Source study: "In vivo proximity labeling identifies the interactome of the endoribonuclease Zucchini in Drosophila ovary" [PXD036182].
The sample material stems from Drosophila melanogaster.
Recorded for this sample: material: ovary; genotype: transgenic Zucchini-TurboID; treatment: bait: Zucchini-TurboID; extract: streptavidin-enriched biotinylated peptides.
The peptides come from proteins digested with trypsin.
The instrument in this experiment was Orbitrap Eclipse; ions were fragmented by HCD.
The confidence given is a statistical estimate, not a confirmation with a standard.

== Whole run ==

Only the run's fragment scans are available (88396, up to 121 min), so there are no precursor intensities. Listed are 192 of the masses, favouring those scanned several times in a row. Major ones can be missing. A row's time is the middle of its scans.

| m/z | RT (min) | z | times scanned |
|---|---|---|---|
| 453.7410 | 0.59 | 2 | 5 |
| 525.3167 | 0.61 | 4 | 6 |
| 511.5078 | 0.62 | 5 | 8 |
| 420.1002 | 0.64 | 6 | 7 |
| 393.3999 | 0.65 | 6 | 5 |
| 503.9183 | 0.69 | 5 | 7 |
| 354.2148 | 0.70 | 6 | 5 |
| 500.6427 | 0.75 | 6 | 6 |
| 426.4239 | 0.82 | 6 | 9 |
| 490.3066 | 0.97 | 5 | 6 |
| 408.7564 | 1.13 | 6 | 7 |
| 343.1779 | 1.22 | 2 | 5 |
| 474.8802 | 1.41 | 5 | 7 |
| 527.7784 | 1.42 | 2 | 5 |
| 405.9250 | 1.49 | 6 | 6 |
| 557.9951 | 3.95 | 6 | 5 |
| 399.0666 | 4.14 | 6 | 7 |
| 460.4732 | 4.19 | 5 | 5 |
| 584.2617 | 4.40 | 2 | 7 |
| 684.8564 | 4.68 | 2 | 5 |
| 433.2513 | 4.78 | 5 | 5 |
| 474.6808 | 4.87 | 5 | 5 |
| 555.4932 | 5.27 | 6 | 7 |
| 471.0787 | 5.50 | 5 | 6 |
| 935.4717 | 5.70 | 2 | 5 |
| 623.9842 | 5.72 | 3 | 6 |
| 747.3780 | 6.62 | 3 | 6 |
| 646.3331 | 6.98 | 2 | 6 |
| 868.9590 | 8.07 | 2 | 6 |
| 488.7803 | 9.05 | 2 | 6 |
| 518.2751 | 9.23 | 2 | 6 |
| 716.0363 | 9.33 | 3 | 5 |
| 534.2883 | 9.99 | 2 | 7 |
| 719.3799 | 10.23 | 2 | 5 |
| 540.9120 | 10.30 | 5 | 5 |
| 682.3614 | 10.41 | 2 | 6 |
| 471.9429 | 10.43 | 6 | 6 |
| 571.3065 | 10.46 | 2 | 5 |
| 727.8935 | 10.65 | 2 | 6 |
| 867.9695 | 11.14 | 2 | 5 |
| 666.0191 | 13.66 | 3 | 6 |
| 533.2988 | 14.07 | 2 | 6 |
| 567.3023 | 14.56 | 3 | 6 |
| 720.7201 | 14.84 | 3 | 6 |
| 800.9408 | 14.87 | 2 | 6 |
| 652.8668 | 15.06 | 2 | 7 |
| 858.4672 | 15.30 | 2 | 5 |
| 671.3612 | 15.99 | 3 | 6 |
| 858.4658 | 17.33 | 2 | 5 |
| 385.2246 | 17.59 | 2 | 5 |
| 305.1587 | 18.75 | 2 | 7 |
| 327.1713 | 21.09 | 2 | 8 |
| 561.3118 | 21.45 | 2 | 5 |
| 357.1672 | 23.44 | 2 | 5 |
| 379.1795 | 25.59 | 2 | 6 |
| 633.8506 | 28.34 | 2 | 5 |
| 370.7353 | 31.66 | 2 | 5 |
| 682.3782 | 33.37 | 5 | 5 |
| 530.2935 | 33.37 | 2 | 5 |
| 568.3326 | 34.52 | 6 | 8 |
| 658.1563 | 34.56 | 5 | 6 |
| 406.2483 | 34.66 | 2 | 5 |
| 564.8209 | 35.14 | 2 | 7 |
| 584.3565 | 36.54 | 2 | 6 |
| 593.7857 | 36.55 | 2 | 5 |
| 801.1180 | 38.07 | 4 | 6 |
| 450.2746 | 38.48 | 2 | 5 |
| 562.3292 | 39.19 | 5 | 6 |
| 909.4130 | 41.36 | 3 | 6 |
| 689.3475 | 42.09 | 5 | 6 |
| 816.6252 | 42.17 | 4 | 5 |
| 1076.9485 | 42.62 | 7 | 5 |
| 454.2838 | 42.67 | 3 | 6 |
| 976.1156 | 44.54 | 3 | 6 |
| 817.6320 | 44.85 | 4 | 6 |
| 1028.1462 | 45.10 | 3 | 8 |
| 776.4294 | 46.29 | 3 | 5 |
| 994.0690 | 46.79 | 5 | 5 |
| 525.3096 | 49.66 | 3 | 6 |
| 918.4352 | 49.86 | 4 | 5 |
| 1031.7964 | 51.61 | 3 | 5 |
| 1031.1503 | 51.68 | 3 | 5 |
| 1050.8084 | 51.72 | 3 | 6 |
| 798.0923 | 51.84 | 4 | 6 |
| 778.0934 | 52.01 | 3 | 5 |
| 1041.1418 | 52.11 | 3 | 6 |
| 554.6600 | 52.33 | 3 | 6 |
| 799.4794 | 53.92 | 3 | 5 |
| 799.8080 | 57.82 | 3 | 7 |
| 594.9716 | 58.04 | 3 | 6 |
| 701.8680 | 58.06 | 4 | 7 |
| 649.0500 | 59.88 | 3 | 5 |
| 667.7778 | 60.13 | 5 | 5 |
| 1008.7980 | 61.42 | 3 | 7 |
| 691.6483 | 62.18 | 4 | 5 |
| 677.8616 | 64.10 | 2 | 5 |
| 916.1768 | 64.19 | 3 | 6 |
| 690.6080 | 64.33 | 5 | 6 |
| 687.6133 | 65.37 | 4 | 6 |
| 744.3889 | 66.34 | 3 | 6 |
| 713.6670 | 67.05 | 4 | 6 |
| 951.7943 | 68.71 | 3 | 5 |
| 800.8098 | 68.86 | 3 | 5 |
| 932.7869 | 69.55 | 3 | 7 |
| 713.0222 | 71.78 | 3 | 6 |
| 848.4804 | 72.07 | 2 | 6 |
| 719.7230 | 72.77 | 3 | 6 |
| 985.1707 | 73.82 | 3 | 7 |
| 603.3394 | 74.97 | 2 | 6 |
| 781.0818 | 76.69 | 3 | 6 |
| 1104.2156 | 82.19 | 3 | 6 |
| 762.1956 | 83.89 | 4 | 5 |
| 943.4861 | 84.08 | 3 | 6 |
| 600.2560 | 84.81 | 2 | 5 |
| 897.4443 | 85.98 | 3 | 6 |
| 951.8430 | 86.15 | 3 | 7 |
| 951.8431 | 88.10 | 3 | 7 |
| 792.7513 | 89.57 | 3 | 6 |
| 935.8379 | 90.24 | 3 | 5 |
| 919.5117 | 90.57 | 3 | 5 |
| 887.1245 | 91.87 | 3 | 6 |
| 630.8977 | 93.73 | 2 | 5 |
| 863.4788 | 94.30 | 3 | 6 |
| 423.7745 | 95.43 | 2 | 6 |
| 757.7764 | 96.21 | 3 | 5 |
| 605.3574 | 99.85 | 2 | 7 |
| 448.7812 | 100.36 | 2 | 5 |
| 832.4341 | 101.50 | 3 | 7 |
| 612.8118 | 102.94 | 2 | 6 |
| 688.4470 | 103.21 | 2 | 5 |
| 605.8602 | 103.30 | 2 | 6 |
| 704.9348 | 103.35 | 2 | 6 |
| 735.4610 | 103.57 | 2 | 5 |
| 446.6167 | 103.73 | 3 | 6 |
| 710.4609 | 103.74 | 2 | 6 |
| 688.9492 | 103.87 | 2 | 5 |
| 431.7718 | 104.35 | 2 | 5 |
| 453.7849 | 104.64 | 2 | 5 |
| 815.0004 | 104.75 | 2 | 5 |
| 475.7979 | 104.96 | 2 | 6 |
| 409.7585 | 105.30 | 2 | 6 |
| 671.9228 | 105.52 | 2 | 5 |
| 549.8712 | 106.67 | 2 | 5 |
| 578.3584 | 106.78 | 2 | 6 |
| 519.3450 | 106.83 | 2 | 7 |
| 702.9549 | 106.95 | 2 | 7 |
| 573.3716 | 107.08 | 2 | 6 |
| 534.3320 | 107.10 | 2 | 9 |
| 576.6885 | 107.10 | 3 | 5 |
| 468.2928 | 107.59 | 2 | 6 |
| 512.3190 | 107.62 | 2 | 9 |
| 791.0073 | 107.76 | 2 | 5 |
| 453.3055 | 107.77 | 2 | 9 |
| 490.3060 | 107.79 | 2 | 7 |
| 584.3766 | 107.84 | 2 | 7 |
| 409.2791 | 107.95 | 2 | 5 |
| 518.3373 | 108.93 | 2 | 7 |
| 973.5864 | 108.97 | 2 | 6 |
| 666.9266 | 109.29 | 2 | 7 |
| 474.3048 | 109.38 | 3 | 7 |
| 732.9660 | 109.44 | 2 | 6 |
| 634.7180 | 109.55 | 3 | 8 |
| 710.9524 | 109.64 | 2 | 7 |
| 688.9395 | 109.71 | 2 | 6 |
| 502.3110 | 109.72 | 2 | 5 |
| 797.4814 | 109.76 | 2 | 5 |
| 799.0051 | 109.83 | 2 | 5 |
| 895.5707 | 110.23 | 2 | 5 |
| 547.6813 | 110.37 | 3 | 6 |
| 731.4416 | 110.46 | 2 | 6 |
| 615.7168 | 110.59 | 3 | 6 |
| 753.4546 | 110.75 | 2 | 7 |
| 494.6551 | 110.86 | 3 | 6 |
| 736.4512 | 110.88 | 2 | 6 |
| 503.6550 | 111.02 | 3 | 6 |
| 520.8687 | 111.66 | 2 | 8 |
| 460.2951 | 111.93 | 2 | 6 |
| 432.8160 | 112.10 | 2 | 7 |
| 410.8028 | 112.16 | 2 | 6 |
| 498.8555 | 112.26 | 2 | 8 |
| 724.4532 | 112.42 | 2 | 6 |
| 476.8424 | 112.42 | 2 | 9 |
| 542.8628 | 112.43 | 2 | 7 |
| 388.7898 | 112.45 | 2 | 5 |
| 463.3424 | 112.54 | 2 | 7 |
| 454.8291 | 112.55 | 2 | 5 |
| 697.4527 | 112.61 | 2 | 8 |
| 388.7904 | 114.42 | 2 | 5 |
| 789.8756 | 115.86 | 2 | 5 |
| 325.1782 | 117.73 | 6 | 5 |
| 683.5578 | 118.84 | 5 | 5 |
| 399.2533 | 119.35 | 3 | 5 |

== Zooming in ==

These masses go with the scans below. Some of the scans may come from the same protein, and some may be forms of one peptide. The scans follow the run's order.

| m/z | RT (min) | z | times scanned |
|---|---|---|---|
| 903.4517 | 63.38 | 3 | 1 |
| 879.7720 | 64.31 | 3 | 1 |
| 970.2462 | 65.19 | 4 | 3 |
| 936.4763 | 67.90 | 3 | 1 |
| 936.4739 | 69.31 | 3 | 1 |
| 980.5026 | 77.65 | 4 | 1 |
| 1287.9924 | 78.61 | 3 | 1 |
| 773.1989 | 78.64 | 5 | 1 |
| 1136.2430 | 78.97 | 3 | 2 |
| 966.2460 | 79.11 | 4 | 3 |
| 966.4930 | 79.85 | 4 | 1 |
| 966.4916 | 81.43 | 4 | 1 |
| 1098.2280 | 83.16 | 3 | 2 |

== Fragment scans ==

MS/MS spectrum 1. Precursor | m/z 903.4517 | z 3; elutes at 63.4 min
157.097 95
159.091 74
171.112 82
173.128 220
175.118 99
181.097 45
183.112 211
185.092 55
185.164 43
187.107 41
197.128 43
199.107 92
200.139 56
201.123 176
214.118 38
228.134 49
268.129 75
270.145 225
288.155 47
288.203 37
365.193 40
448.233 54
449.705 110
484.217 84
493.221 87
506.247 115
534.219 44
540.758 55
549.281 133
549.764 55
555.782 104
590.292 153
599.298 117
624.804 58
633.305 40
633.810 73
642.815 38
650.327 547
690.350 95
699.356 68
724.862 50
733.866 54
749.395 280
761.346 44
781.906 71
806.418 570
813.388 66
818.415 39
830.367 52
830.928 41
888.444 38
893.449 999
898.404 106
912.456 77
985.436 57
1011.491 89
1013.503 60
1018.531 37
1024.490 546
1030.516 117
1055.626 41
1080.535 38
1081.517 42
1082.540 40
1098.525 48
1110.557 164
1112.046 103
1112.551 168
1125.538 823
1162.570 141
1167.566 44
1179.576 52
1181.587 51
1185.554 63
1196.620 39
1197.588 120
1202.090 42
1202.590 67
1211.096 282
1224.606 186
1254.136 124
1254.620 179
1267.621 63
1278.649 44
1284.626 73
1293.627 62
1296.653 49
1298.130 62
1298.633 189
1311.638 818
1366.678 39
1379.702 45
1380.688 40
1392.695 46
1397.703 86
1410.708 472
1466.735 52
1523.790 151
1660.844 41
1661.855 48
Putative peptide: LSSPTYGDLNHLVSVTMSGVTTC[Carbamidomethyl]LR
Estimated confidence: confident
Not ruled out: none found
Protein: a variant or close relative of Tubulin beta-1 chain (betaTub56D, Q24560)
Fragment ions: 157.10 internal-GV | 171.11 internal-PT-28 | 173.13 a2 | 175.12 y1 | 181.10 internal-PT-18 | 183.11 b2-18 | 185.09 internal-SP | 187.11 internal-VS | 199.11 internal-PT | 200.14 internal-LN-28 | 201.12 b2 | 228.13 internal-LN | 270.15 b3-18 | 288.16 b3 | 288.20 y2 | 365.19 internal-LNH | 448.23 y3 | 534.22 internal-PTYGD | 549.28 y4 | 633.31 y5-17 | 650.33 y5 | 690.35 b13-18(2+) | 699.36 b13(2+) | 733.87 b14-18(2+) | 749.40 y6 | 806.42 y7 | 830.93 y15(2+) | 893.45 y8 | 1024.49 y9 | 1030.52 y19(2+) | 1080.54 b21(2+) | 1112.05 y20(2+) | 1112.55 y20(2+)+i | 1125.54 y10 | 1162.57 y21(2+) | 1185.55 b11 | 1202.59 y22-17(2+) | 1224.61 y11 | 1254.62 y23(2+) | 1267.62 b24(2+) | 1293.63 y12-18 | 1298.13 y24(2+) | 1298.63 b12 | 1311.64 y12 | 1379.70 b13-18 | 1380.69 b13-17 | 1392.70 y13-18 | 1397.70 b13 | 1410.71 y13 | 1466.74 b14-18 | 1523.79 y14 | 1660.84 y15 | 1661.86 y15+i

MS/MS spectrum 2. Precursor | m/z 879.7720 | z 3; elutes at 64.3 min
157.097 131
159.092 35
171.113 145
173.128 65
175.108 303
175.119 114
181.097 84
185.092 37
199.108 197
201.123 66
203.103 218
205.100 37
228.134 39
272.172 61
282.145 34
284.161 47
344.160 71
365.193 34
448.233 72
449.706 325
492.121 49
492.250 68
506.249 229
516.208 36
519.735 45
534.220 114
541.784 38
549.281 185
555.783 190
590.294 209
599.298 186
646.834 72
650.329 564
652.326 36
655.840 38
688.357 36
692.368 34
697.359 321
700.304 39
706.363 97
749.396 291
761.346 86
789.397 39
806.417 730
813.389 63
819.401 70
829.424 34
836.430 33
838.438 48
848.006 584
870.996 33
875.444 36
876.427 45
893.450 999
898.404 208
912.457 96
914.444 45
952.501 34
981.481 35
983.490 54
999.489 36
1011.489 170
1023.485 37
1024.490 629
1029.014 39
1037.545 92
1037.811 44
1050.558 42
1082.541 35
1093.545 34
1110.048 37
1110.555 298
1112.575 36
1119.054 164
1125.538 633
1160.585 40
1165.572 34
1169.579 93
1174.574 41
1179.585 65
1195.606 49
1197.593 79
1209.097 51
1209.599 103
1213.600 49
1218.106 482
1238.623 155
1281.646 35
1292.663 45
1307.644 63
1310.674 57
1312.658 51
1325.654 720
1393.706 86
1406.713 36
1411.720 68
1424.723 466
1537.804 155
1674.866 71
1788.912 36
Putative peptide: TTPTYGDLNHLVSLTMSGVTTC[Carbamidomethyl]LR
Estimated confidence: confident
Not ruled out: none found
Protein: Tubulin beta-1 chain (betaTub56D, Q24560)
Fragment ions: 157.10 internal-GV | 171.11 internal-TP-28 | 173.13 internal-SL-28 | 175.11 a2 | 175.12 y1 | 181.10 internal-TP-18 | 185.09 b2-18 | 199.11 internal-TP | 201.12 internal-SL | 203.10 b2 | 228.13 internal-LN | 282.15 b3-18 | 365.19 internal-LNH | 448.23 y3 | 534.22 internal-PTYGD | 549.28 y4 | 650.33 y5 | 749.40 y6 | 789.40 y7-17 | 806.42 y7 | 829.42 y15-17(2+) | 875.44 y8-18 | 876.43 y8-17 | 893.45 y8 | 1024.49 y9 | 1029.01 y19-17(2+) | 1110.05 y20-18(2+) | 1119.05 y20(2+) | 1125.54 y10 | 1169.58 y21(2+) | 1209.10 y22-18(2+) | 1209.60 y22-17(2+) | 1218.11 y22(2+) | 1238.62 y11 | 1307.64 y12-18 | 1312.66 b12 | 1325.65 y12 | 1406.71 y13-18 | 1424.72 y13 | 1537.80 y14 | 1674.87 y15 | 1788.91 y16

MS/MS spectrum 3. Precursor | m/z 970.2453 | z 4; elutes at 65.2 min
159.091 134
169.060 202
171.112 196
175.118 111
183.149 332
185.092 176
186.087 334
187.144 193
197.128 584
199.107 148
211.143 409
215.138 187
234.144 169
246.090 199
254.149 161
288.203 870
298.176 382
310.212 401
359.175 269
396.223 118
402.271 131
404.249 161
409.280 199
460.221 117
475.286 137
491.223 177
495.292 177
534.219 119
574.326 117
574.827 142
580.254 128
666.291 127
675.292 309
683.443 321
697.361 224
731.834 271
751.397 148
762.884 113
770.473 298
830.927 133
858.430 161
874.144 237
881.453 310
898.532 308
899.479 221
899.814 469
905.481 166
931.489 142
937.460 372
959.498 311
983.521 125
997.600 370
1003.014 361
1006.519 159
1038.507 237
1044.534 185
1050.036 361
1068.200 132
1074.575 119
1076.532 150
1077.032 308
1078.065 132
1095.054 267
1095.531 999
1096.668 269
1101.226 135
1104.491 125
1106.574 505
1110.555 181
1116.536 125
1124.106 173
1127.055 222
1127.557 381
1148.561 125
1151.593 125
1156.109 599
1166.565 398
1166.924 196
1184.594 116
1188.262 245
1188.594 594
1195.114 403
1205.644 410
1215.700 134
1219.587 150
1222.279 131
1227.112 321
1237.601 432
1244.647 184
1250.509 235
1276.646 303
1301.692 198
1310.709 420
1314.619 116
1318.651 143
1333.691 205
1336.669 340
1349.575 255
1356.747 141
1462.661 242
Putative peptide: LTTPTYGDLNHLVSLTM[Oxidation]SGVTTC[Carbamidomethyl]LRFPGQLNADLR
Estimated confidence: fairly confident
Not ruled out: none found
Protein: Tubulin beta-1 chain (betaTub56D, Q24560)
Fragment ions: 175.12 y1 | 187.14 a2 | 197.13 b2-18 | 215.14 b2 | 288.20 y2 | 298.18 b3-18 | 396.22 internal-PGQL | 534.22 internal-PTYGD | 830.93 y14(2+) | 881.45 y15(2+) | 937.46 b17(2+) | 959.50 y17(2+) | 983.52 y9 | 1003.01 y18(2+) | 1076.53 b10 | 1095.05 y20-64(2+) | 1127.06 y20(2+) | 1127.56 y20(2+)+i | 1188.26 y32(3+) | 1188.59 y32(3+)+i | 1195.11 y22-64(2+) | 1227.11 y22(2+) | 1244.65 y23-64(2+) | 1276.65 y23(2+)
Looks chimeric with: NMITGTSQADC[Carbamidomethyl]AVLIVAAGTGEFEAGISK (3+, m/z 971.14): 234.14 y2 | 246.09 b2 | 359.18 b3 | 404.25 y4 | 460.22 b4 | 475.29 y5 | 751.40 y7 | 1038.51 y10 | 1095.53 y11 | 1166.57 y12 | 1237.60 y13 | 1250.51 b12 | 1336.67 y14 | 1349.58 b13 | 1462.66 b14

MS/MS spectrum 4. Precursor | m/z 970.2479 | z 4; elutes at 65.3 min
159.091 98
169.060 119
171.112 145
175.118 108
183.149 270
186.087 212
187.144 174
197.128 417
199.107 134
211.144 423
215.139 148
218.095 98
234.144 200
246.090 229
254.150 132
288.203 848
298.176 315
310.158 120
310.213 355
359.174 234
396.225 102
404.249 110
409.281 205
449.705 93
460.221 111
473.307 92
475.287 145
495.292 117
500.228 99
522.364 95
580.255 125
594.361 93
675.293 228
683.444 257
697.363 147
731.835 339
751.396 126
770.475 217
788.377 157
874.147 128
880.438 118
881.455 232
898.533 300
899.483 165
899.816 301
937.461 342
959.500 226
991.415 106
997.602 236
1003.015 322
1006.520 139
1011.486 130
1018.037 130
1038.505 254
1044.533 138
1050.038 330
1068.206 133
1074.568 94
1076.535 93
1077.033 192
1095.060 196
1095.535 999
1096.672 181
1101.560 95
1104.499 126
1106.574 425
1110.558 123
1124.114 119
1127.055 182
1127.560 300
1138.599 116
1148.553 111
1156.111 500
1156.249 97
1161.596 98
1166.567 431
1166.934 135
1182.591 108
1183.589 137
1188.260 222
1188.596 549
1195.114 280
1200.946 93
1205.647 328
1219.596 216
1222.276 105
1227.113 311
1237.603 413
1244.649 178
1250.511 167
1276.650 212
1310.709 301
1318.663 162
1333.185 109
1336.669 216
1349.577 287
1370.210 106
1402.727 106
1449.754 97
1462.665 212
Same precursor as scan 3 and at about the same time. Recurring here: scan 3's y2, y15(2+), y17(2+), y18(2+), y20(2+), y22(2+), y23(2+) and y32(3+).
Putative peptide: LTTPTYGDLNHLVSLTM[Oxidation]SGVTTC[Carbamidomethyl]LRFPGQLNADLR
Estimated confidence: fairly confident
Not ruled out: none found
Protein: Tubulin beta-1 chain (betaTub56D, Q24560)
Fragment ions: 175.12 y1 | 187.14 a2 | 197.13 b2-18 | 215.14 b2 | 288.20 y2 | 298.18 b3-18 | 396.23 internal-PGQL | 881.46 y15(2+) | 937.46 b17(2+) | 959.50 y17(2+) | 1003.02 y18(2+) | 1095.06 y20-64(2+) | 1127.06 y20(2+) | 1127.56 y20(2+)+i | 1183.59 y21(2+) | 1188.26 y32(3+) | 1188.60 y32(3+)+i | 1195.11 y22-64(2+) | 1227.11 y22(2+) | 1244.65 y23-64(2+) | 1276.65 y23(2+) | 1333.19 y24(2+)
Looks chimeric with: NMITGTSQADC[Carbamidomethyl]AVLIVAAGTGEFEAGISK (3+, m/z 971.14): 234.14 y2 | 246.09 b2 | 359.17 b3 | 404.25 y4 | 460.22 b4 | 475.29 y5 | 751.40 y7 | 880.44 y8 | 1038.51 y10 | 1095.54 y11 | 1166.57 y12 | 1237.60 y13 | 1250.51 b12 | 1336.67 y14 | 1349.58 b13 | 1449.75 y15 | 1462.67 b14

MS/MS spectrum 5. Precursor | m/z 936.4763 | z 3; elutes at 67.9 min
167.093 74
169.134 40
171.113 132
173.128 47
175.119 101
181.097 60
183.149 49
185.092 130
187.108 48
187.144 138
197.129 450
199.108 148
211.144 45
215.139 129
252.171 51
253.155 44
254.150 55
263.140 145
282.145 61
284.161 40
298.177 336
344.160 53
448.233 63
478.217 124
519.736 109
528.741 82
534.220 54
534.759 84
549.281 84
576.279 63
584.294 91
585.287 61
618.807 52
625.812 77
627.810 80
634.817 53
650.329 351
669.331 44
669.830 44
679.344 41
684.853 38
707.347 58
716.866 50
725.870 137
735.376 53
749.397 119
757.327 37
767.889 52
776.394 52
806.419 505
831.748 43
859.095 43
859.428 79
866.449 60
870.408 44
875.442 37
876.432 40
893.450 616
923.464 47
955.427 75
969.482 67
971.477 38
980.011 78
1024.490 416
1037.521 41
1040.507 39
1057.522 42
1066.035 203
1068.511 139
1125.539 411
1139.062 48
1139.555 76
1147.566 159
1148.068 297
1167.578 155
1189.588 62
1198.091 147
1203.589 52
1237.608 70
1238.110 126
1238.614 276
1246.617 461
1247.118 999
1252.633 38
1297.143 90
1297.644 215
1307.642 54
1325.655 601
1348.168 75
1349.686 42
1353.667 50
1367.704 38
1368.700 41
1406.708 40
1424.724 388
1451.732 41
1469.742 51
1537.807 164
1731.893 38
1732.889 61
Relative to scan 2, this peptide measures about 170.11 Da heavier. The peaks in common include that scan's y7, y8, y9, y10, y11, y12, y13 and y14.
Putative peptide: LTTPTYGDLNH[Carbamidomethyl]LVSLTMSGVTTC[Carbamidomethyl]LR
Estimated confidence: fairly confident
Not ruled out: none found
Protein: Tubulin beta-1 chain (betaTub56D, Q24560)
Fragment ions: 171.11 internal-TP-28 | 175.12 y1 | 181.10 internal-TP-18 | 187.11 internal-VS | 187.14 a2 | 197.13 b2-18 | 199.11 internal-TP | 215.14 b2 | 298.18 b3-18 | 448.23 y3 | 534.22 internal-PTYGD | 549.28 y4 | 650.33 y5 | 749.40 y6 | 776.39 b14-18(2+) | 806.42 y7 | 866.45 y15(2+) | 875.44 y8-18 | 876.43 y8-17 | 893.45 y8 | 923.46 y16(2+) | 980.01 y17(2+) | 1024.49 y9 | 1037.52 y18(2+) | 1057.52 y19-17(2+) | 1066.04 y19(2+) | 1125.54 y10 | 1139.06 y20-17(2+) | 1139.56 y20-17(2+)+i | 1147.57 y20(2+) | 1148.07 y20(2+)+i | 1189.59 y21-17(2+) | 1198.09 y21(2+) | 1237.61 y22-18(2+) | 1238.11 y22-17(2+) | 1238.61 y11 | 1246.62 y22(2+) | 1247.12 y22(2+)+i | 1297.14 y23(2+) | 1297.64 y23(2+)+i | 1307.64 y12-18 | 1325.66 y12 | 1406.71 y13-18 | 1424.72 y13 | 1537.81 y14 | 1731.89 y15 | 1732.89 y15+i

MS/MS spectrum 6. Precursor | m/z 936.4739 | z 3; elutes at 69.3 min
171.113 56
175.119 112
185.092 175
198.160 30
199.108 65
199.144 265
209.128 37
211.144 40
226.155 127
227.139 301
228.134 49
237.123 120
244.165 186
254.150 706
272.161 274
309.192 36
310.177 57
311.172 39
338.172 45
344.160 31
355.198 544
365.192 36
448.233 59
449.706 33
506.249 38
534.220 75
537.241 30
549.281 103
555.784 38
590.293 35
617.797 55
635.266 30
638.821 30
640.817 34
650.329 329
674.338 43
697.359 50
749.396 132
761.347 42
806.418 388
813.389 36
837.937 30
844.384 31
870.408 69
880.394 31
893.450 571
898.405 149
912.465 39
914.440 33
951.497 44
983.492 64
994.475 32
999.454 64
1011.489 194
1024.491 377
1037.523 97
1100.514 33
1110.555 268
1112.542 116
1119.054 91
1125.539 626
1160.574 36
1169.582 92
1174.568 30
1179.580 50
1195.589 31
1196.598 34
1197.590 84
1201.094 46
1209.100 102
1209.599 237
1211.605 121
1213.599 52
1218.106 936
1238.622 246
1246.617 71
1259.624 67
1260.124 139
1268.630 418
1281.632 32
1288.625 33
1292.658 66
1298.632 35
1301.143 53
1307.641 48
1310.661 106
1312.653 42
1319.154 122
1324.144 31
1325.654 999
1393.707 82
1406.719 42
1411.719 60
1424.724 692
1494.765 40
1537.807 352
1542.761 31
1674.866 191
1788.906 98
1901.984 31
Same precursor as scan 5. A modification may sit on another residue here, which would move the fragments between the two sites. Shared peaks include that scan's y7, y8, y9, y10, y11, y12, y13 and y14.
Putative peptide: [Carbamidomethyl]-LTTPTYGDLNHLVSLTMSGVTTC[Carbamidomethyl]LR
Estimated confidence: fairly confident
Not ruled out: none found
Protein: Tubulin beta-1 chain (betaTub56D, Q24560)
Fragment ions: 171.11 b1 | 175.12 y1 | 199.11 internal-TP | 228.13 internal-LN | 244.17 a2 | 254.15 b2-18 | 272.16 b2 | 355.20 b3-18 | 365.19 internal-LNH | 448.23 y3 | 534.22 internal-PTYGD | 549.28 y4 | 650.33 y5 | 749.40 y6 | 806.42 y7 | 837.94 y15(2+) | 893.45 y8 | 951.50 y17(2+) | 1024.49 y9 | 1037.52 y19(2+) | 1119.05 y20(2+) | 1125.54 y10 | 1160.57 y21-18(2+) | 1169.58 y21(2+) | 1209.10 y22-18(2+) | 1209.60 y22-17(2+) | 1218.11 y22(2+) | 1238.62 y11 | 1259.62 y23-18(2+) | 1260.12 y23-17(2+) | 1268.63 y23(2+) | 1307.64 y12-18 | 1319.15 y24(2+) | 1325.65 y12 | 1406.72 y13-18 | 1424.72 y13 | 1537.81 y14 | 1674.87 y15 | 1788.91 y16 | 1901.98 y17

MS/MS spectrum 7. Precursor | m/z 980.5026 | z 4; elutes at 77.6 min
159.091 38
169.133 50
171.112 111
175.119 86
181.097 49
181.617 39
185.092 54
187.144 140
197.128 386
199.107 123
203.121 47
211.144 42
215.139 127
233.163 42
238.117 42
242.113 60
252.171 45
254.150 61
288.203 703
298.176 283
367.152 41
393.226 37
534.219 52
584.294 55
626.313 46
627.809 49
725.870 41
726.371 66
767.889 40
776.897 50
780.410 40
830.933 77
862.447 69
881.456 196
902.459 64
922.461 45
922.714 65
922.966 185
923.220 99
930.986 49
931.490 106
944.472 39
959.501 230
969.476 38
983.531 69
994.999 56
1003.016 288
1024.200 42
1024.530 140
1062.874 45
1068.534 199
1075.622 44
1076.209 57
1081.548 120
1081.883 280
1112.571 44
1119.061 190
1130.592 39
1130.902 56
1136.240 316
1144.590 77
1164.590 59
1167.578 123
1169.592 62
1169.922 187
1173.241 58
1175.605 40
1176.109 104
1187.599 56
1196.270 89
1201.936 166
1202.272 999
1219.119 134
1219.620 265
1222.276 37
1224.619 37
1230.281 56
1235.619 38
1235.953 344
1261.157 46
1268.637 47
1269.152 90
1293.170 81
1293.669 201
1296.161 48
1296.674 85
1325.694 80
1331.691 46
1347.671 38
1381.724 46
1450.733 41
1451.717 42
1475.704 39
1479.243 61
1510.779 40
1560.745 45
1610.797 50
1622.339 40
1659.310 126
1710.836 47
Compared with scan 4, the neutral mass is about 41.02 Da heavier. Recurring here: that scan's b2, y1, y2, y15(2+), y17(2+) and y18(2+). Shifted by that mass, divided by the ion's charge: scan 4's y32(3+) to 1201.94.
Putative peptide: LTTPTYGDLNH[Carbamidomethyl]LVSLTMSGVTTC[Carbamidomethyl]LRFPGQLNADLR
Estimated confidence: leaning
Not ruled out: none found
Protein: Tubulin beta-1 chain (betaTub56D, Q24560), if the peptide is right
Fragment ions: 175.12 y1 | 187.14 a2 | 197.13 b2-18 | 215.14 b2 | 288.20 y2 | 298.18 b3-18 | 534.22 internal-PTYGD | 780.41 y13(2+) | 830.93 y14(2+) | 881.46 y15(2+) | 930.99 y16(2+) | 931.49 y16(2+)+i | 944.47 b9-18 | 959.50 y17(2+) | 983.53 y9 | 1003.02 y18(2+) | 1024.20 y27(3+) | 1024.53 y27(3+)+i | 1068.53 y19(2+) | 1081.55 y29(3+) | 1081.88 y29(3+)+i | 1112.57 y10-18 | 1119.06 y20(2+) | 1130.59 y10 | 1169.59 y31(3+) | 1169.92 y31(3+)+i | 1175.61 y21(2+) | 1176.11 y21(2+)+i | 1201.94 y32(3+) | 1219.12 y22(2+) | 1219.62 y22(2+)+i | 1235.62 y33(3+) | 1479.24 y26(2+)

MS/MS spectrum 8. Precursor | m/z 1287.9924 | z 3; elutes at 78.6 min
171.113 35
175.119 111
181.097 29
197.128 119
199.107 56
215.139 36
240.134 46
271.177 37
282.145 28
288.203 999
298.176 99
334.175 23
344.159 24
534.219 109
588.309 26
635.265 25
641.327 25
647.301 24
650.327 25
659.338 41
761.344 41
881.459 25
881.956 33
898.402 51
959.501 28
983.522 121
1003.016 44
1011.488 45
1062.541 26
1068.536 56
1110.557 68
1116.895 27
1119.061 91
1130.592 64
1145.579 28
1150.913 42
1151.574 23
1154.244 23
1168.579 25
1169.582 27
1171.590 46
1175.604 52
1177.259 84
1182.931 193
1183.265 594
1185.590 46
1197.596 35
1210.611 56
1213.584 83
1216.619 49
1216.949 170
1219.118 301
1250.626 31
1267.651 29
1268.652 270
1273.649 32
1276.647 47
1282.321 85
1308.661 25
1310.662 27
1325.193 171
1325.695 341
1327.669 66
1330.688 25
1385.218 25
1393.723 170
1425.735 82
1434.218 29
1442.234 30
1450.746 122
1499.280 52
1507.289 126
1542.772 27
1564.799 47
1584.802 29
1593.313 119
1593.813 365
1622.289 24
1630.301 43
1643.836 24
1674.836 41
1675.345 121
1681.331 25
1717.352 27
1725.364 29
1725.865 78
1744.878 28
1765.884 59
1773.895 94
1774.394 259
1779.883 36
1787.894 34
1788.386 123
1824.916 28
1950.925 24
Against scan 3, this peptide measures about 16.00 Da lighter. Recurring here: scan 3's b2, y1, y2, y9, y15(2+), y17(2+) and y18(2+). Shifted by that mass, divided by the ion's charge: that scan's y20(2+) to 1119.06, y22(2+) to 1219.12, y23(2+) to 1268.65, y32(3+) to 1182.93.
Putative peptide: LTTPTYGDLNHLVSLTMSGVTTC[Carbamidomethyl]LRFPGQLNADLR
Estimated confidence: confident
Not ruled out: none found
Protein: Tubulin beta-1 chain (betaTub56D, Q24560)
Fragment ions: 171.11 internal-TP-28 | 175.12 y1 | 181.10 internal-TP-18 | 197.13 b2-18 | 199.11 internal-TP | 215.14 b2 | 271.18 y2-17 | 288.20 y2 | 298.18 b3-18 | 534.22 internal-PTYGD | 588.31 y5 | 647.30 internal-PTYGDL | 659.34 b6-18 | 881.46 y15(2+) | 881.96 y15(2+)+i | 959.50 y17(2+) | 983.52 y9 | 1003.02 y18(2+) | 1068.54 y19(2+) | 1110.56 y20-17(2+) | 1119.06 y20(2+) | 1130.59 y10 | 1175.60 y21(2+) | 1182.93 y32(3+) | 1183.27 y32(3+)+i | 1185.59 a11 | 1210.61 y22-17(2+) | 1213.58 b11 | 1216.62 y33(3+) | 1216.95 y33(3+)+i | 1219.12 y22(2+) | 1268.65 y23(2+) | 1282.32 precursor-17(3+) | 1308.66 b12-18 | 1325.19 y24(2+) | 1325.70 y24(2+)+i | 1385.22 y25-17(2+) | 1393.72 y25(2+) | 1425.74 b13 | 1442.23 y26-17(2+) | 1450.75 y26(2+) | 1507.29 y27(2+) | 1542.77 y13-17 | 1564.80 y28(2+) | 1584.80 y29-17(2+) | 1593.31 y29(2+) | 1593.81 y29(2+)+i | 1643.84 y14-17 | 1674.84 y30(2+) | 1675.35 y30(2+)+i | 1725.36 y31(2+) | 1725.87 y31(2+)+i | 1744.88 y15-17 | 1773.90 y32(2+) | 1774.39 y32(2+)+i | 1787.89 b33(2+) | 1788.39 b33(2+)+i

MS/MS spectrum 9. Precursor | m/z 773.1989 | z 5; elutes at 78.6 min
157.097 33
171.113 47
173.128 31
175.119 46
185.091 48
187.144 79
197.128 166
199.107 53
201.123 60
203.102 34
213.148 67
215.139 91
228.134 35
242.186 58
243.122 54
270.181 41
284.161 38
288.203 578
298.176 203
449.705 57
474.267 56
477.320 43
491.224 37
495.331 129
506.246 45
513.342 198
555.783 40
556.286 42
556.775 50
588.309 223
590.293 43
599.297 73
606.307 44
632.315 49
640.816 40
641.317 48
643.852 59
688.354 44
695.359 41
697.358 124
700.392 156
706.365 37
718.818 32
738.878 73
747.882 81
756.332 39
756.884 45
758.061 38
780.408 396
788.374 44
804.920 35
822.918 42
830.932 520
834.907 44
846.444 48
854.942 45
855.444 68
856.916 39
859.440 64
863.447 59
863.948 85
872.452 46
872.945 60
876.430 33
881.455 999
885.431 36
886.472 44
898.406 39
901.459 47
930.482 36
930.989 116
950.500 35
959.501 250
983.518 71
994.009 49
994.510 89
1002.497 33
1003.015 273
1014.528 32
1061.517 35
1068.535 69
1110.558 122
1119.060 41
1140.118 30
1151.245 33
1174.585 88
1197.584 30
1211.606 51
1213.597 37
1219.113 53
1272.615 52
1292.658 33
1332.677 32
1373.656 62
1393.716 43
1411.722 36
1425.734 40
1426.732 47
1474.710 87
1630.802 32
The same neutral mass as scan 8, in a different charge state and at about the same time. Shared peaks include that scan's y9, y15(2+), y17(2+), y18(2+), y19(2+), y20(2+), y22(2+) and y25(2+).
Putative peptide: LTTPTYGDLNHLVSLTMSGVTTC[Carbamidomethyl]LRFPGQLNADLR
Estimated confidence: confident
Not ruled out: none found
Protein: Tubulin beta-1 chain (betaTub56D, Q24560)
Fragment ions: 157.10 internal-GV | 171.11 internal-TP-28 | 173.13 internal-SL-28 | 175.12 y1 | 185.09 internal-TT-18 | 187.14 a2 | 197.13 b2-18 | 199.11 internal-TP | 201.12 internal-SL | 203.10 internal-TT | 215.14 b2 | 228.13 internal-LN | 288.20 y2 | 298.18 b3-18 | 474.27 y4 | 588.31 y5 | 643.85 y11(2+) | 700.39 y12(2+) | 747.88 b14-18(2+) | 756.88 b14(2+) | 780.41 y13(2+) | 804.92 b15-17(2+) | 830.93 y14(2+) | 854.94 b16-18(2+) | 855.44 b16-17(2+) | 863.95 b16(2+) | 872.45 y15-18(2+) | 872.95 y15-17(2+) | 881.46 y15(2+) | 886.47 y8 | 930.99 y16(2+) | 950.50 y17-18(2+) | 959.50 y17(2+) | 983.52 y9 | 994.01 y18-18(2+) | 994.51 y18-17(2+) | 1003.02 y18(2+) | 1068.54 y19(2+) | 1119.06 y20(2+) | 1219.11 y22(2+) | 1393.72 y25(2+) | 1425.73 b13 | 1426.73 b13+i

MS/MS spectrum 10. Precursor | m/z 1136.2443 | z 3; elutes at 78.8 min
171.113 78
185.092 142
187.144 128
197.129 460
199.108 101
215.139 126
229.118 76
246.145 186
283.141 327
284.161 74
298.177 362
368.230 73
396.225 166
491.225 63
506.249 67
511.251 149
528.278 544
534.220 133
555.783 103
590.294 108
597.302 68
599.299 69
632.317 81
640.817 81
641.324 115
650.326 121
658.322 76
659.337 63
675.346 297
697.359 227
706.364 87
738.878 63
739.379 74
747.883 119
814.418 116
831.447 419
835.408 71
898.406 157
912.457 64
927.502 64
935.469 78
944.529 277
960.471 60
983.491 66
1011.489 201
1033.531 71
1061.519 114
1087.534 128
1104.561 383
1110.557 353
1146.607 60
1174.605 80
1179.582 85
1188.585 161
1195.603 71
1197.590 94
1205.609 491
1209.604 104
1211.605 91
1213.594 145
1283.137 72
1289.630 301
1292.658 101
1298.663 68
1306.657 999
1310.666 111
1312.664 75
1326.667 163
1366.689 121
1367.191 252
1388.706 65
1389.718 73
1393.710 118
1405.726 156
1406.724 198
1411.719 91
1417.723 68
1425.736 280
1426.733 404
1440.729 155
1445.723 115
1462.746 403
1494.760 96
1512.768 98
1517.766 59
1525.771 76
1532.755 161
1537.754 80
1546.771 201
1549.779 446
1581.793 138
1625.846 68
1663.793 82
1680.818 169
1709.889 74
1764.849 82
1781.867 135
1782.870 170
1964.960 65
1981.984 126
Compared with scan 8, this peptide measures about 455.24 Da lighter. Shared peaks include scan 8's b2, b11 and b13. Moved by the same mass: that scan's y9 to 528.28 (y5 here), y10 to 675.35 (y6 here).
Putative peptide: LTTPTYGDLNHLVSLTMSGVTTC[Carbamidomethyl]LRFPGQLN
Estimated confidence: confident
Not ruled out: none found
Protein: Tubulin beta-1 chain (betaTub56D, Q24560)
Fragment ions: 171.11 internal-TP-28 | 187.14 a2 | 197.13 b2-18 | 199.11 internal-TP | 215.14 b2 | 229.12 y2-17 | 246.15 y2 | 283.14 internal-PGQ | 298.18 b3-18 | 396.23 internal-PGQL | 511.25 y5-17 | 528.28 y5 | 534.22 internal-PTYGD | 658.32 y6-17 | 659.34 b6-18 | 675.35 y6 | 747.88 b14-18(2+) | 814.42 y7-17 | 831.45 y7 | 927.50 y8-17 | 944.53 y8 | 1087.53 y9-17 | 1104.56 y9 | 1188.59 y10-17 | 1205.61 y10 | 1213.59 b11 | 1289.63 y11-17 | 1306.66 y11 | 1326.67 b12 | 1366.69 b25(2+) | 1367.19 b25(2+)+i | 1388.71 y12-17 | 1389.72 y12-17+i | 1405.73 y12 | 1406.72 y12+i | 1425.74 b13 | 1426.73 b13+i | 1445.72 y13-17 | 1462.75 y13 | 1494.76 b14-18 | 1512.77 b14 | 1532.76 y14-17 | 1537.75 y28-17(2+) | 1549.78 y14 | 1625.85 b15 | 1663.79 y15-17 | 1680.82 y15 | 1764.85 y16-17 | 1781.87 y16 | 1782.87 y16+i | 1964.96 y18-17 | 1981.98 y18

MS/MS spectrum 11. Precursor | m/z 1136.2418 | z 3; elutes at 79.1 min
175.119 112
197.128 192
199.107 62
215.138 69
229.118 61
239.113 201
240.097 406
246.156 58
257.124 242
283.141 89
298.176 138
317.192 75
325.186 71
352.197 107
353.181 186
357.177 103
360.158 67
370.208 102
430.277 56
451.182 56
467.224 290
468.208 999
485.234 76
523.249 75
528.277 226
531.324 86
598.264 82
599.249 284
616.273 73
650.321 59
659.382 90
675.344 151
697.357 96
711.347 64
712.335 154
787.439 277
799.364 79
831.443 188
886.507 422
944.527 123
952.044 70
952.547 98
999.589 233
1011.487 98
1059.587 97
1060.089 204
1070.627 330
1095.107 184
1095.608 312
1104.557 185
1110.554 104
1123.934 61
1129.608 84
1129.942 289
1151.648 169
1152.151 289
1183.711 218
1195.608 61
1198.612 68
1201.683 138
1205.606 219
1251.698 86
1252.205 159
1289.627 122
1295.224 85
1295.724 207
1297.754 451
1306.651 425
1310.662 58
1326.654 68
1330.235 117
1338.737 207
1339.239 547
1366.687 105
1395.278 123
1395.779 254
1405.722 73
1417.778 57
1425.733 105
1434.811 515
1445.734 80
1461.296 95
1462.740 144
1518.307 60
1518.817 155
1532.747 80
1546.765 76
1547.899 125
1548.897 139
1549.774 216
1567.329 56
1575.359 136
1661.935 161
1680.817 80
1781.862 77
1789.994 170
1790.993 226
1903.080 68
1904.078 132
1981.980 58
Same precursor as scan 10 and at about the same time. Recurring here: that scan's y10, y11, y12, y13, y14, y15, y16 and y18.
Putative peptide: LTTPTYGDLNHLVSLTMSGVTTC[Carbamidomethyl]LRFPGQLN
Estimated confidence: confident
Not ruled out: none found
Protein: Tubulin beta-1 chain (betaTub56D, Q24560)
Fragment ions: 197.13 b2-18 | 215.14 b2 | 229.12 y2-17 | 283.14 internal-PGQ | 298.18 b3-18 | 357.18 y3-17 | 528.28 y5 | 675.34 y6 | 831.44 y7 | 944.53 y8 | 1104.56 y9 | 1205.61 y10 | 1289.63 y11-17 | 1306.65 y11 | 1326.65 b12 | 1366.69 b25(2+) | 1405.72 y12 | 1425.73 b13 | 1462.74 y13 | 1532.75 y14-17 | 1549.77 y14 | 1680.82 y15 | 1781.86 y16 | 1981.98 y18

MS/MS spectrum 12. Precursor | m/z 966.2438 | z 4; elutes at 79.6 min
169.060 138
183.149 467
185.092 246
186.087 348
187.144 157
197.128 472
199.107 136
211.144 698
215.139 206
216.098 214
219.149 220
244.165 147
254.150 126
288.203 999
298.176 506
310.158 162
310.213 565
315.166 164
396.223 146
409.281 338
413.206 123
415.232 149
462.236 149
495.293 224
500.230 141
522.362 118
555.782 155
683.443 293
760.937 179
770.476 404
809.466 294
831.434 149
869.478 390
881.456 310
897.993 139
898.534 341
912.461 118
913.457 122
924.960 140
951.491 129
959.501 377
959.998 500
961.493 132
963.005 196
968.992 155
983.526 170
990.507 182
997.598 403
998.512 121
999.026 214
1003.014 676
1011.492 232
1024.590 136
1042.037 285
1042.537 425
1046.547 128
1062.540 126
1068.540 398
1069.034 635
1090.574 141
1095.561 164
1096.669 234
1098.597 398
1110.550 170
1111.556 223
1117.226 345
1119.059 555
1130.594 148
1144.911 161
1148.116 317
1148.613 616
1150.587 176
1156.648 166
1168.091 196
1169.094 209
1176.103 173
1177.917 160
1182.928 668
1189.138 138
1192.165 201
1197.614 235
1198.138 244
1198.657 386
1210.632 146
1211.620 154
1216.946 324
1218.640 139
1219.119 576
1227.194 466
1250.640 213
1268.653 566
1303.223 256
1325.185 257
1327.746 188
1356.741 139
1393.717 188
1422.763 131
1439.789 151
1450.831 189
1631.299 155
The same neutral mass as scan 8, in a different charge state. The peaks in common include that scan's y18(2+), y19(2+), y20(2+), y22(2+), y23(2+), y24(2+), y25(2+) and y32(3+).
Putative peptide: LTTPTYGDLNHLVSLTMSGVTTC[Carbamidomethyl]LRFPGQLNADLR
Estimated confidence: confident
Not ruled out: none found
Protein: Tubulin beta-1 chain (betaTub56D, Q24560)
Fragment ions: 187.14 a2 | 197.13 b2-18 | 215.14 b2 | 288.20 y2 | 298.18 b3-18 | 396.22 internal-PGQL | 415.23 y7(2+) | 881.46 y15(2+) | 959.50 y17(2+) | 960.00 y17(2+)+i | 983.53 y9 | 1003.01 y18(2+) | 1042.04 b20-18(2+) | 1042.54 b20-18(2+)+i | 1062.54 y29(3+) | 1068.54 y19(2+) | 1069.03 y19(2+)+i | 1110.55 y20-17(2+) | 1119.06 y20(2+) | 1130.59 y10 | 1150.59 y31(3+) | 1182.93 y32(3+) | 1219.12 y22(2+) | 1268.65 y23(2+) | 1325.19 y24(2+) | 1393.72 y25(2+)

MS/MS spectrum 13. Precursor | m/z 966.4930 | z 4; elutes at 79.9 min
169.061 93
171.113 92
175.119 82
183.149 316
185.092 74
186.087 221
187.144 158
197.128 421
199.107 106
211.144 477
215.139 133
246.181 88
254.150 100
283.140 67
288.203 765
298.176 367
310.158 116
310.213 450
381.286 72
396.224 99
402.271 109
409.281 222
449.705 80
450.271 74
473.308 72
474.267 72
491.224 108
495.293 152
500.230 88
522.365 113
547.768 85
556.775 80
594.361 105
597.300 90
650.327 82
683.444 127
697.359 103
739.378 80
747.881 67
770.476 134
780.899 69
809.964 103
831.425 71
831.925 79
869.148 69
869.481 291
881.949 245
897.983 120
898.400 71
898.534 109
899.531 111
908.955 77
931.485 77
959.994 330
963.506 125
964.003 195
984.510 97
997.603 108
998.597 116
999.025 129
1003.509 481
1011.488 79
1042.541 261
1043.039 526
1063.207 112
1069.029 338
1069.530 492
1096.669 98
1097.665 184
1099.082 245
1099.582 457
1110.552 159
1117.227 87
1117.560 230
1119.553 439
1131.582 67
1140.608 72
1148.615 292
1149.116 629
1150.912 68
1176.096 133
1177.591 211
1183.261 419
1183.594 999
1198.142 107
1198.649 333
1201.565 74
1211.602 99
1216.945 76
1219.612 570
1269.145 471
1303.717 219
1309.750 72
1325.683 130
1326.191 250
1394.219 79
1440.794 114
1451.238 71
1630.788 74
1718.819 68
Relative to scan 9, this peptide measures about 0.98 Da heavier. The peaks in common include scan 9's b2, y1, y2 and y4. Shifted by that mass, divided by the ion's charge: scan 9's y9 to 984.51, y13(2+) to 780.90, y14(2+) to 831.43, y15(2+) to 881.95, y16(2+) to 931.49.
Putative peptide: LTTPTYGDLNHLVSLTMSGVTTC[Carbamidomethyl]LRFPGQLN[Deamidated]ADLR
Estimated confidence: tentative
Not ruled out: LTTPTYGDLNHLVSLTMSGVTTC[Carbamidomethyl]LRFPGQ[Deamidated]LNADLR - tentative
Protein: Tubulin beta-1 chain (betaTub56D, Q24560)
Fragment ions (first sequence): 175.12 y1 | 187.14 a2 | 197.13 b2-18 | 215.14 b2 | 283.14 internal-PGQ | 288.20 y2 | 298.18 b3-18 | 396.22 internal-PGQL | 474.27 y4 | 747.88 b14-18(2+) | 780.90 y13(2+) | 831.43 y14(2+) | 831.93 y14(2+)+i | 881.95 y15(2+) | 931.49 y16(2+) | 959.99 y17(2+) | 984.51 y9 | 1003.51 y18(2+) | 1069.03 y19(2+) | 1069.53 y19(2+)+i | 1110.55 y20-18(2+) | 1117.23 y30(3+) | 1117.56 y30(3+)+i | 1119.55 y20(2+) | 1131.58 y10 | 1150.91 y31(3+) | 1176.10 y21(2+) | 1183.26 y32(3+) | 1183.59 y32(3+)+i | 1216.95 y33(3+) | 1219.61 y22(2+) | 1269.15 y23(2+) | 1325.68 y24(2+) | 1326.19 y24(2+)+i | 1394.22 y25(2+) | 1451.24 y26(2+)

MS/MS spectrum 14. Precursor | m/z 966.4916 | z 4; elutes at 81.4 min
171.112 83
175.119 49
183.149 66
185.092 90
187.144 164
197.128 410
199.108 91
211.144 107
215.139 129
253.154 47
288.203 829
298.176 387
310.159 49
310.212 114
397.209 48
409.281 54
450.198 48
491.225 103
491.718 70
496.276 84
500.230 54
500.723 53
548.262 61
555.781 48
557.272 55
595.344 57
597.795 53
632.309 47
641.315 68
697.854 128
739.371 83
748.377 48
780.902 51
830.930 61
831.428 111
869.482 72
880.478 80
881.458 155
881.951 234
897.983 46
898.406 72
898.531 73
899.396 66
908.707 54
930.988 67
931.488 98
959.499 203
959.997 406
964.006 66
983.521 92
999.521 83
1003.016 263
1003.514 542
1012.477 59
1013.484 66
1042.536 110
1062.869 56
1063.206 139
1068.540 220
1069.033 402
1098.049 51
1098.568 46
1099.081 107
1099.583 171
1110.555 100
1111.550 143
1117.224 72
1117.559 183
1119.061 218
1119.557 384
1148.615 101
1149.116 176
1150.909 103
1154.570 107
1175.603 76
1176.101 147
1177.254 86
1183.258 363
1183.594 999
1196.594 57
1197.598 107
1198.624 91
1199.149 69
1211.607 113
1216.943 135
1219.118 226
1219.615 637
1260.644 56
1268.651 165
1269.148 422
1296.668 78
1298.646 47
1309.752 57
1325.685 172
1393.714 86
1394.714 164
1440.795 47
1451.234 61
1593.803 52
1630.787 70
Putative peptide: LTTPTYGDLN[Deamidated]HLVSLTMSGVTTC[Carbamidomethyl]LRFPGQLNADLR
Estimated confidence: tentative
Not ruled out: LTTPTYGDLNHLVSLTMSGVTTC[Carbamidomethyl]LRFPGQ[Deamidated]LNADLR - doubtful; LTTPTYGDLNHLVSLTMSGVTTC[Carbamidomethyl]LRFPGQLN[Deamidated]ADLR - doubtful
Protein: Tubulin beta-1 chain (betaTub56D, Q24560), if the peptide is right
Fragment ions (first sequence): 175.12 y1 | 187.14 a2 | 197.13 b2-18 | 215.14 b2 | 288.20 y2 | 298.18 b3-18 | 496.28 b5-18 | 748.38 b14-18(2+) | 830.93 y14(2+) | 831.43 y14(2+)+i | 881.46 y15(2+) | 930.99 y16(2+) | 931.49 y16(2+)+i | 959.50 y17(2+) | 960.00 y17(2+)+i | 983.52 y9 | 1003.02 y18(2+) | 1003.51 y18(2+)+i | 1062.87 y29(3+) | 1063.21 y29(3+)+i | 1068.54 y19(2+) | 1069.03 y19(2+)+i | 1110.56 y20-17(2+) | 1117.22 y30(3+) | 1117.56 y30(3+)+i | 1119.06 y20(2+) | 1119.56 y20(2+)+i | 1150.91 y31(3+) | 1175.60 y21(2+) | 1176.10 y21(2+)+i | 1183.26 y32(3+) | 1183.59 y32(3+)+i | 1216.94 y33(3+) | 1219.12 y22(2+) | 1219.62 y22(2+)+i | 1268.65 y23(2+) | 1269.15 y23(2+)+i | 1393.71 y25(2+) | 1451.23 y26(2+) | 1593.80 y29(2+)

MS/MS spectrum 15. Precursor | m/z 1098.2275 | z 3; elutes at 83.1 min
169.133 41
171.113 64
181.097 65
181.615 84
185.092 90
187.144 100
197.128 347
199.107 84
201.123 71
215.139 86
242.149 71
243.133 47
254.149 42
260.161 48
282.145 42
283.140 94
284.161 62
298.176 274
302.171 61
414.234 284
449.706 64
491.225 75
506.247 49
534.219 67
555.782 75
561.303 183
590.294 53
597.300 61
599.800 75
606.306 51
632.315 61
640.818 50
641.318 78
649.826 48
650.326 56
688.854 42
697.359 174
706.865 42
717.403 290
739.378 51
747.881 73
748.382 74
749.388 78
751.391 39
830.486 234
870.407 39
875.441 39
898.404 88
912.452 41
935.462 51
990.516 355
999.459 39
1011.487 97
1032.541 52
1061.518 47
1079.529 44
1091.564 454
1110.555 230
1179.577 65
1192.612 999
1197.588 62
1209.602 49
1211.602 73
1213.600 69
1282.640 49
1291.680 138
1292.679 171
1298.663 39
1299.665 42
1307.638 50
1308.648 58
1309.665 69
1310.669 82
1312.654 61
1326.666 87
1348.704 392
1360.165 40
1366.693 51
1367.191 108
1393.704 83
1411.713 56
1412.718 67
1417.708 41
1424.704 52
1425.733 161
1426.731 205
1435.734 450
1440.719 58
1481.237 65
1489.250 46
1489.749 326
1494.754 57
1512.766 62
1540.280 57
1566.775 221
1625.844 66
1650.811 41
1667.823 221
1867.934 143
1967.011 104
Compared with scan 11, the neutral mass is about 114.04 Da lighter. Shared peaks include that scan's b2, b12, b13 and b25(2+). Shifted by that mass: scan 11's y5 to 414.23 (y4 here), y6 to 561.30 (y5 here), y7 to 717.40 (y6 here), y8 to 830.49 (y7 here), y9 to 990.52 (y8 here).
Putative peptide: LTTPTYGDLNHLVSLTMSGVTTC[Carbamidomethyl]LRFPGQL
Estimated confidence: confident
Not ruled out: none found
Protein: Tubulin beta-1 chain (betaTub56D, Q24560)
Fragment ions: 171.11 internal-TP-28 | 181.10 internal-TP-18 | 187.14 a2 | 197.13 b2-18 | 199.11 internal-TP | 201.12 internal-SL | 215.14 b2 | 242.15 y2-18 | 243.13 y2-17 | 260.16 y2 | 283.14 internal-PGQ | 284.16 internal-SLT-18 | 298.18 b3-18 | 302.17 internal-SLT | 414.23 y4 | 534.22 internal-PTYGD | 561.30 y5 | 717.40 y6 | 747.88 b14-18(2+) | 748.38 b14-18(2+)+i | 830.49 y7 | 990.52 y8 | 1091.56 y9 | 1192.61 y10 | 1291.68 y11 | 1292.68 y11+i | 1298.66 a12 | 1299.67 y24-18(2+) | 1326.67 b12 | 1348.70 y12 | 1366.69 b25(2+) | 1367.19 b25(2+)+i | 1425.73 b13 | 1426.73 b13+i | 1435.73 y13 | 1440.72 y26(2+) | 1489.25 y27(2+) | 1494.75 b14-18 | 1512.77 b14 | 1566.78 y14 | 1625.84 b15 | 1667.82 y15 | 1867.93 y17 | 1967.01 y18

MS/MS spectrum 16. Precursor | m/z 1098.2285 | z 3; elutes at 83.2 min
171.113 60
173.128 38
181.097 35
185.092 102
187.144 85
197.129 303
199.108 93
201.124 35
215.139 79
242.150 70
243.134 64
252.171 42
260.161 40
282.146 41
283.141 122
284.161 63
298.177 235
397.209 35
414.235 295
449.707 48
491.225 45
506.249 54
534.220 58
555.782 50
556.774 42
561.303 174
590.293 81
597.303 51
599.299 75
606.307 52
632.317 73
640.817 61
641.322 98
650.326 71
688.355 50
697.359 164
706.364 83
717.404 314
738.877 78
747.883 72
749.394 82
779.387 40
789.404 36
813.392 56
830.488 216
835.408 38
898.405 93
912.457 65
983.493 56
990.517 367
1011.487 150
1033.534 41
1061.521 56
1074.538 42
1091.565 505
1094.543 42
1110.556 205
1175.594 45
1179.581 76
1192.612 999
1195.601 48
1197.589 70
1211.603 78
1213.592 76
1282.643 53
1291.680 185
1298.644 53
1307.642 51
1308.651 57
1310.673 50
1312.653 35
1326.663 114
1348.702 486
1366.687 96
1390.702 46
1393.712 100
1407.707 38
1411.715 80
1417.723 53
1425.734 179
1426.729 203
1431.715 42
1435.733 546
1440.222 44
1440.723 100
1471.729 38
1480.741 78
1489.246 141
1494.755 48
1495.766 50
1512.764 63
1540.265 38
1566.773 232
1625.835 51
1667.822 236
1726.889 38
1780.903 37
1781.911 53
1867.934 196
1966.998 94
The same precursor as scan 15 and at about the same time. The peaks in common include scan 15's y12, y13, y14, y15, y17, y18, y26(2+) and y27(2+).
Putative peptide: LTTPTYGDLNHLVSLTMSGVTTC[Carbamidomethyl]LRFPGQL
Estimated confidence: confident
Not ruled out: none found
Protein: Tubulin beta-1 chain (betaTub56D, Q24560)
Fragment ions: 171.11 internal-TP-28 | 173.13 internal-SL-28 | 181.10 internal-TP-18 | 187.14 a2 | 197.13 b2-18 | 199.11 internal-TP | 201.12 internal-SL | 215.14 b2 | 242.15 y2-18 | 243.13 y2-17 | 260.16 y2 | 283.14 internal-PGQ | 298.18 b3-18 | 397.21 y4-17 | 414.24 y4 | 534.22 internal-PTYGD | 561.30 y5 | 717.40 y6 | 747.88 b14-18(2+) | 830.49 y7 | 990.52 y8 | 1074.54 y9-17 | 1091.57 y9 | 1175.59 y10-17 | 1192.61 y10 | 1213.59 b11 | 1291.68 y11 | 1326.66 b12 | 1348.70 y12 | 1366.69 b25(2+) | 1417.72 y13-18 | 1425.73 b13 | 1426.73 b13+i | 1431.72 b26-17(2+) | 1435.73 y13 | 1440.22 b26(2+) | 1440.72 y26(2+) | 1480.74 y27-17(2+) | 1489.25 y27(2+) | 1494.76 b14-18 | 1495.77 b14-18+i | 1512.76 b14 | 1566.77 y14 | 1667.82 y15 | 1726.89 b16 | 1780.90 y16 | 1781.91 y16+i | 1867.93 y17 | 1967.00 y18

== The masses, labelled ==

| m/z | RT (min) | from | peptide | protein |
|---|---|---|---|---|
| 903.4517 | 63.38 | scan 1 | LSSPTYGDLNHLVSVTMSGVTTC[Carbamidomethyl]LR | a variant or close relative of betaTub56D |
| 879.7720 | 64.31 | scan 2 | TTPTYGDLNHLVSLTMSGVTTC[Carbamidomethyl]LR | betaTub56D |
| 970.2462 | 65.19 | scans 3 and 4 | LTTPTYGDLNHLVSLTM[Oxidation]SGVTTC[Carbamidomethyl]LRFPGQLNADLR | betaTub56D |
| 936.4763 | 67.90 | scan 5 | LTTPTYGDLNH[Carbamidomethyl]LVSLTMSGVTTC[Carbamidomethyl]LR | betaTub56D |
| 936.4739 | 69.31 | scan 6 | [Carbamidomethyl]-LTTPTYGDLNHLVSLTMSGVTTC[Carbamidomethyl]LR | betaTub56D |
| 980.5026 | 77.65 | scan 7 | LTTPTYGDLNH[Carbamidomethyl]LVSLTMSGVTTC[Carbamidomethyl]LRFPGQLNADLR (uncertain) | betaTub56D, if the peptide is right |
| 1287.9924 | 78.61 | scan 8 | LTTPTYGDLNHLVSLTMSGVTTC[Carbamidomethyl]LRFPGQLNADLR | betaTub56D |
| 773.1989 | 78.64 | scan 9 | LTTPTYGDLNHLVSLTMSGVTTC[Carbamidomethyl]LRFPGQLNADLR | betaTub56D |
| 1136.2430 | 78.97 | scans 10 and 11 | LTTPTYGDLNHLVSLTMSGVTTC[Carbamidomethyl]LRFPGQLN | betaTub56D |
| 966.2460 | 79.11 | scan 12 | LTTPTYGDLNHLVSLTMSGVTTC[Carbamidomethyl]LRFPGQLNADLR | betaTub56D |
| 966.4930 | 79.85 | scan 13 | LTTPTYGDLNHLVSLTMSGVTTC[Carbamidomethyl]LRFPGQLN[Deamidated]ADLR (site uncertain) | betaTub56D |
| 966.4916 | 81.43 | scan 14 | LTTPTYGDLN[Deamidated]HLVSLTMSGVTTC[Carbamidomethyl]LRFPGQLNADLR (only a guess) | betaTub56D, if the peptide is right |
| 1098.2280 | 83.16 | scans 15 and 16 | LTTPTYGDLNHLVSLTMSGVTTC[Carbamidomethyl]LRFPGQL | betaTub56D |

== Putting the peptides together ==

- Scans 1, 2, 3, 4, 5, 6, 8, 9, 10, 11, 12, 13, 15 and 16: 6 peptides of Tubulin beta-1 chain (betaTub56D, Q24560) or of its close relatives. Scans 7 and 14 may belong here too.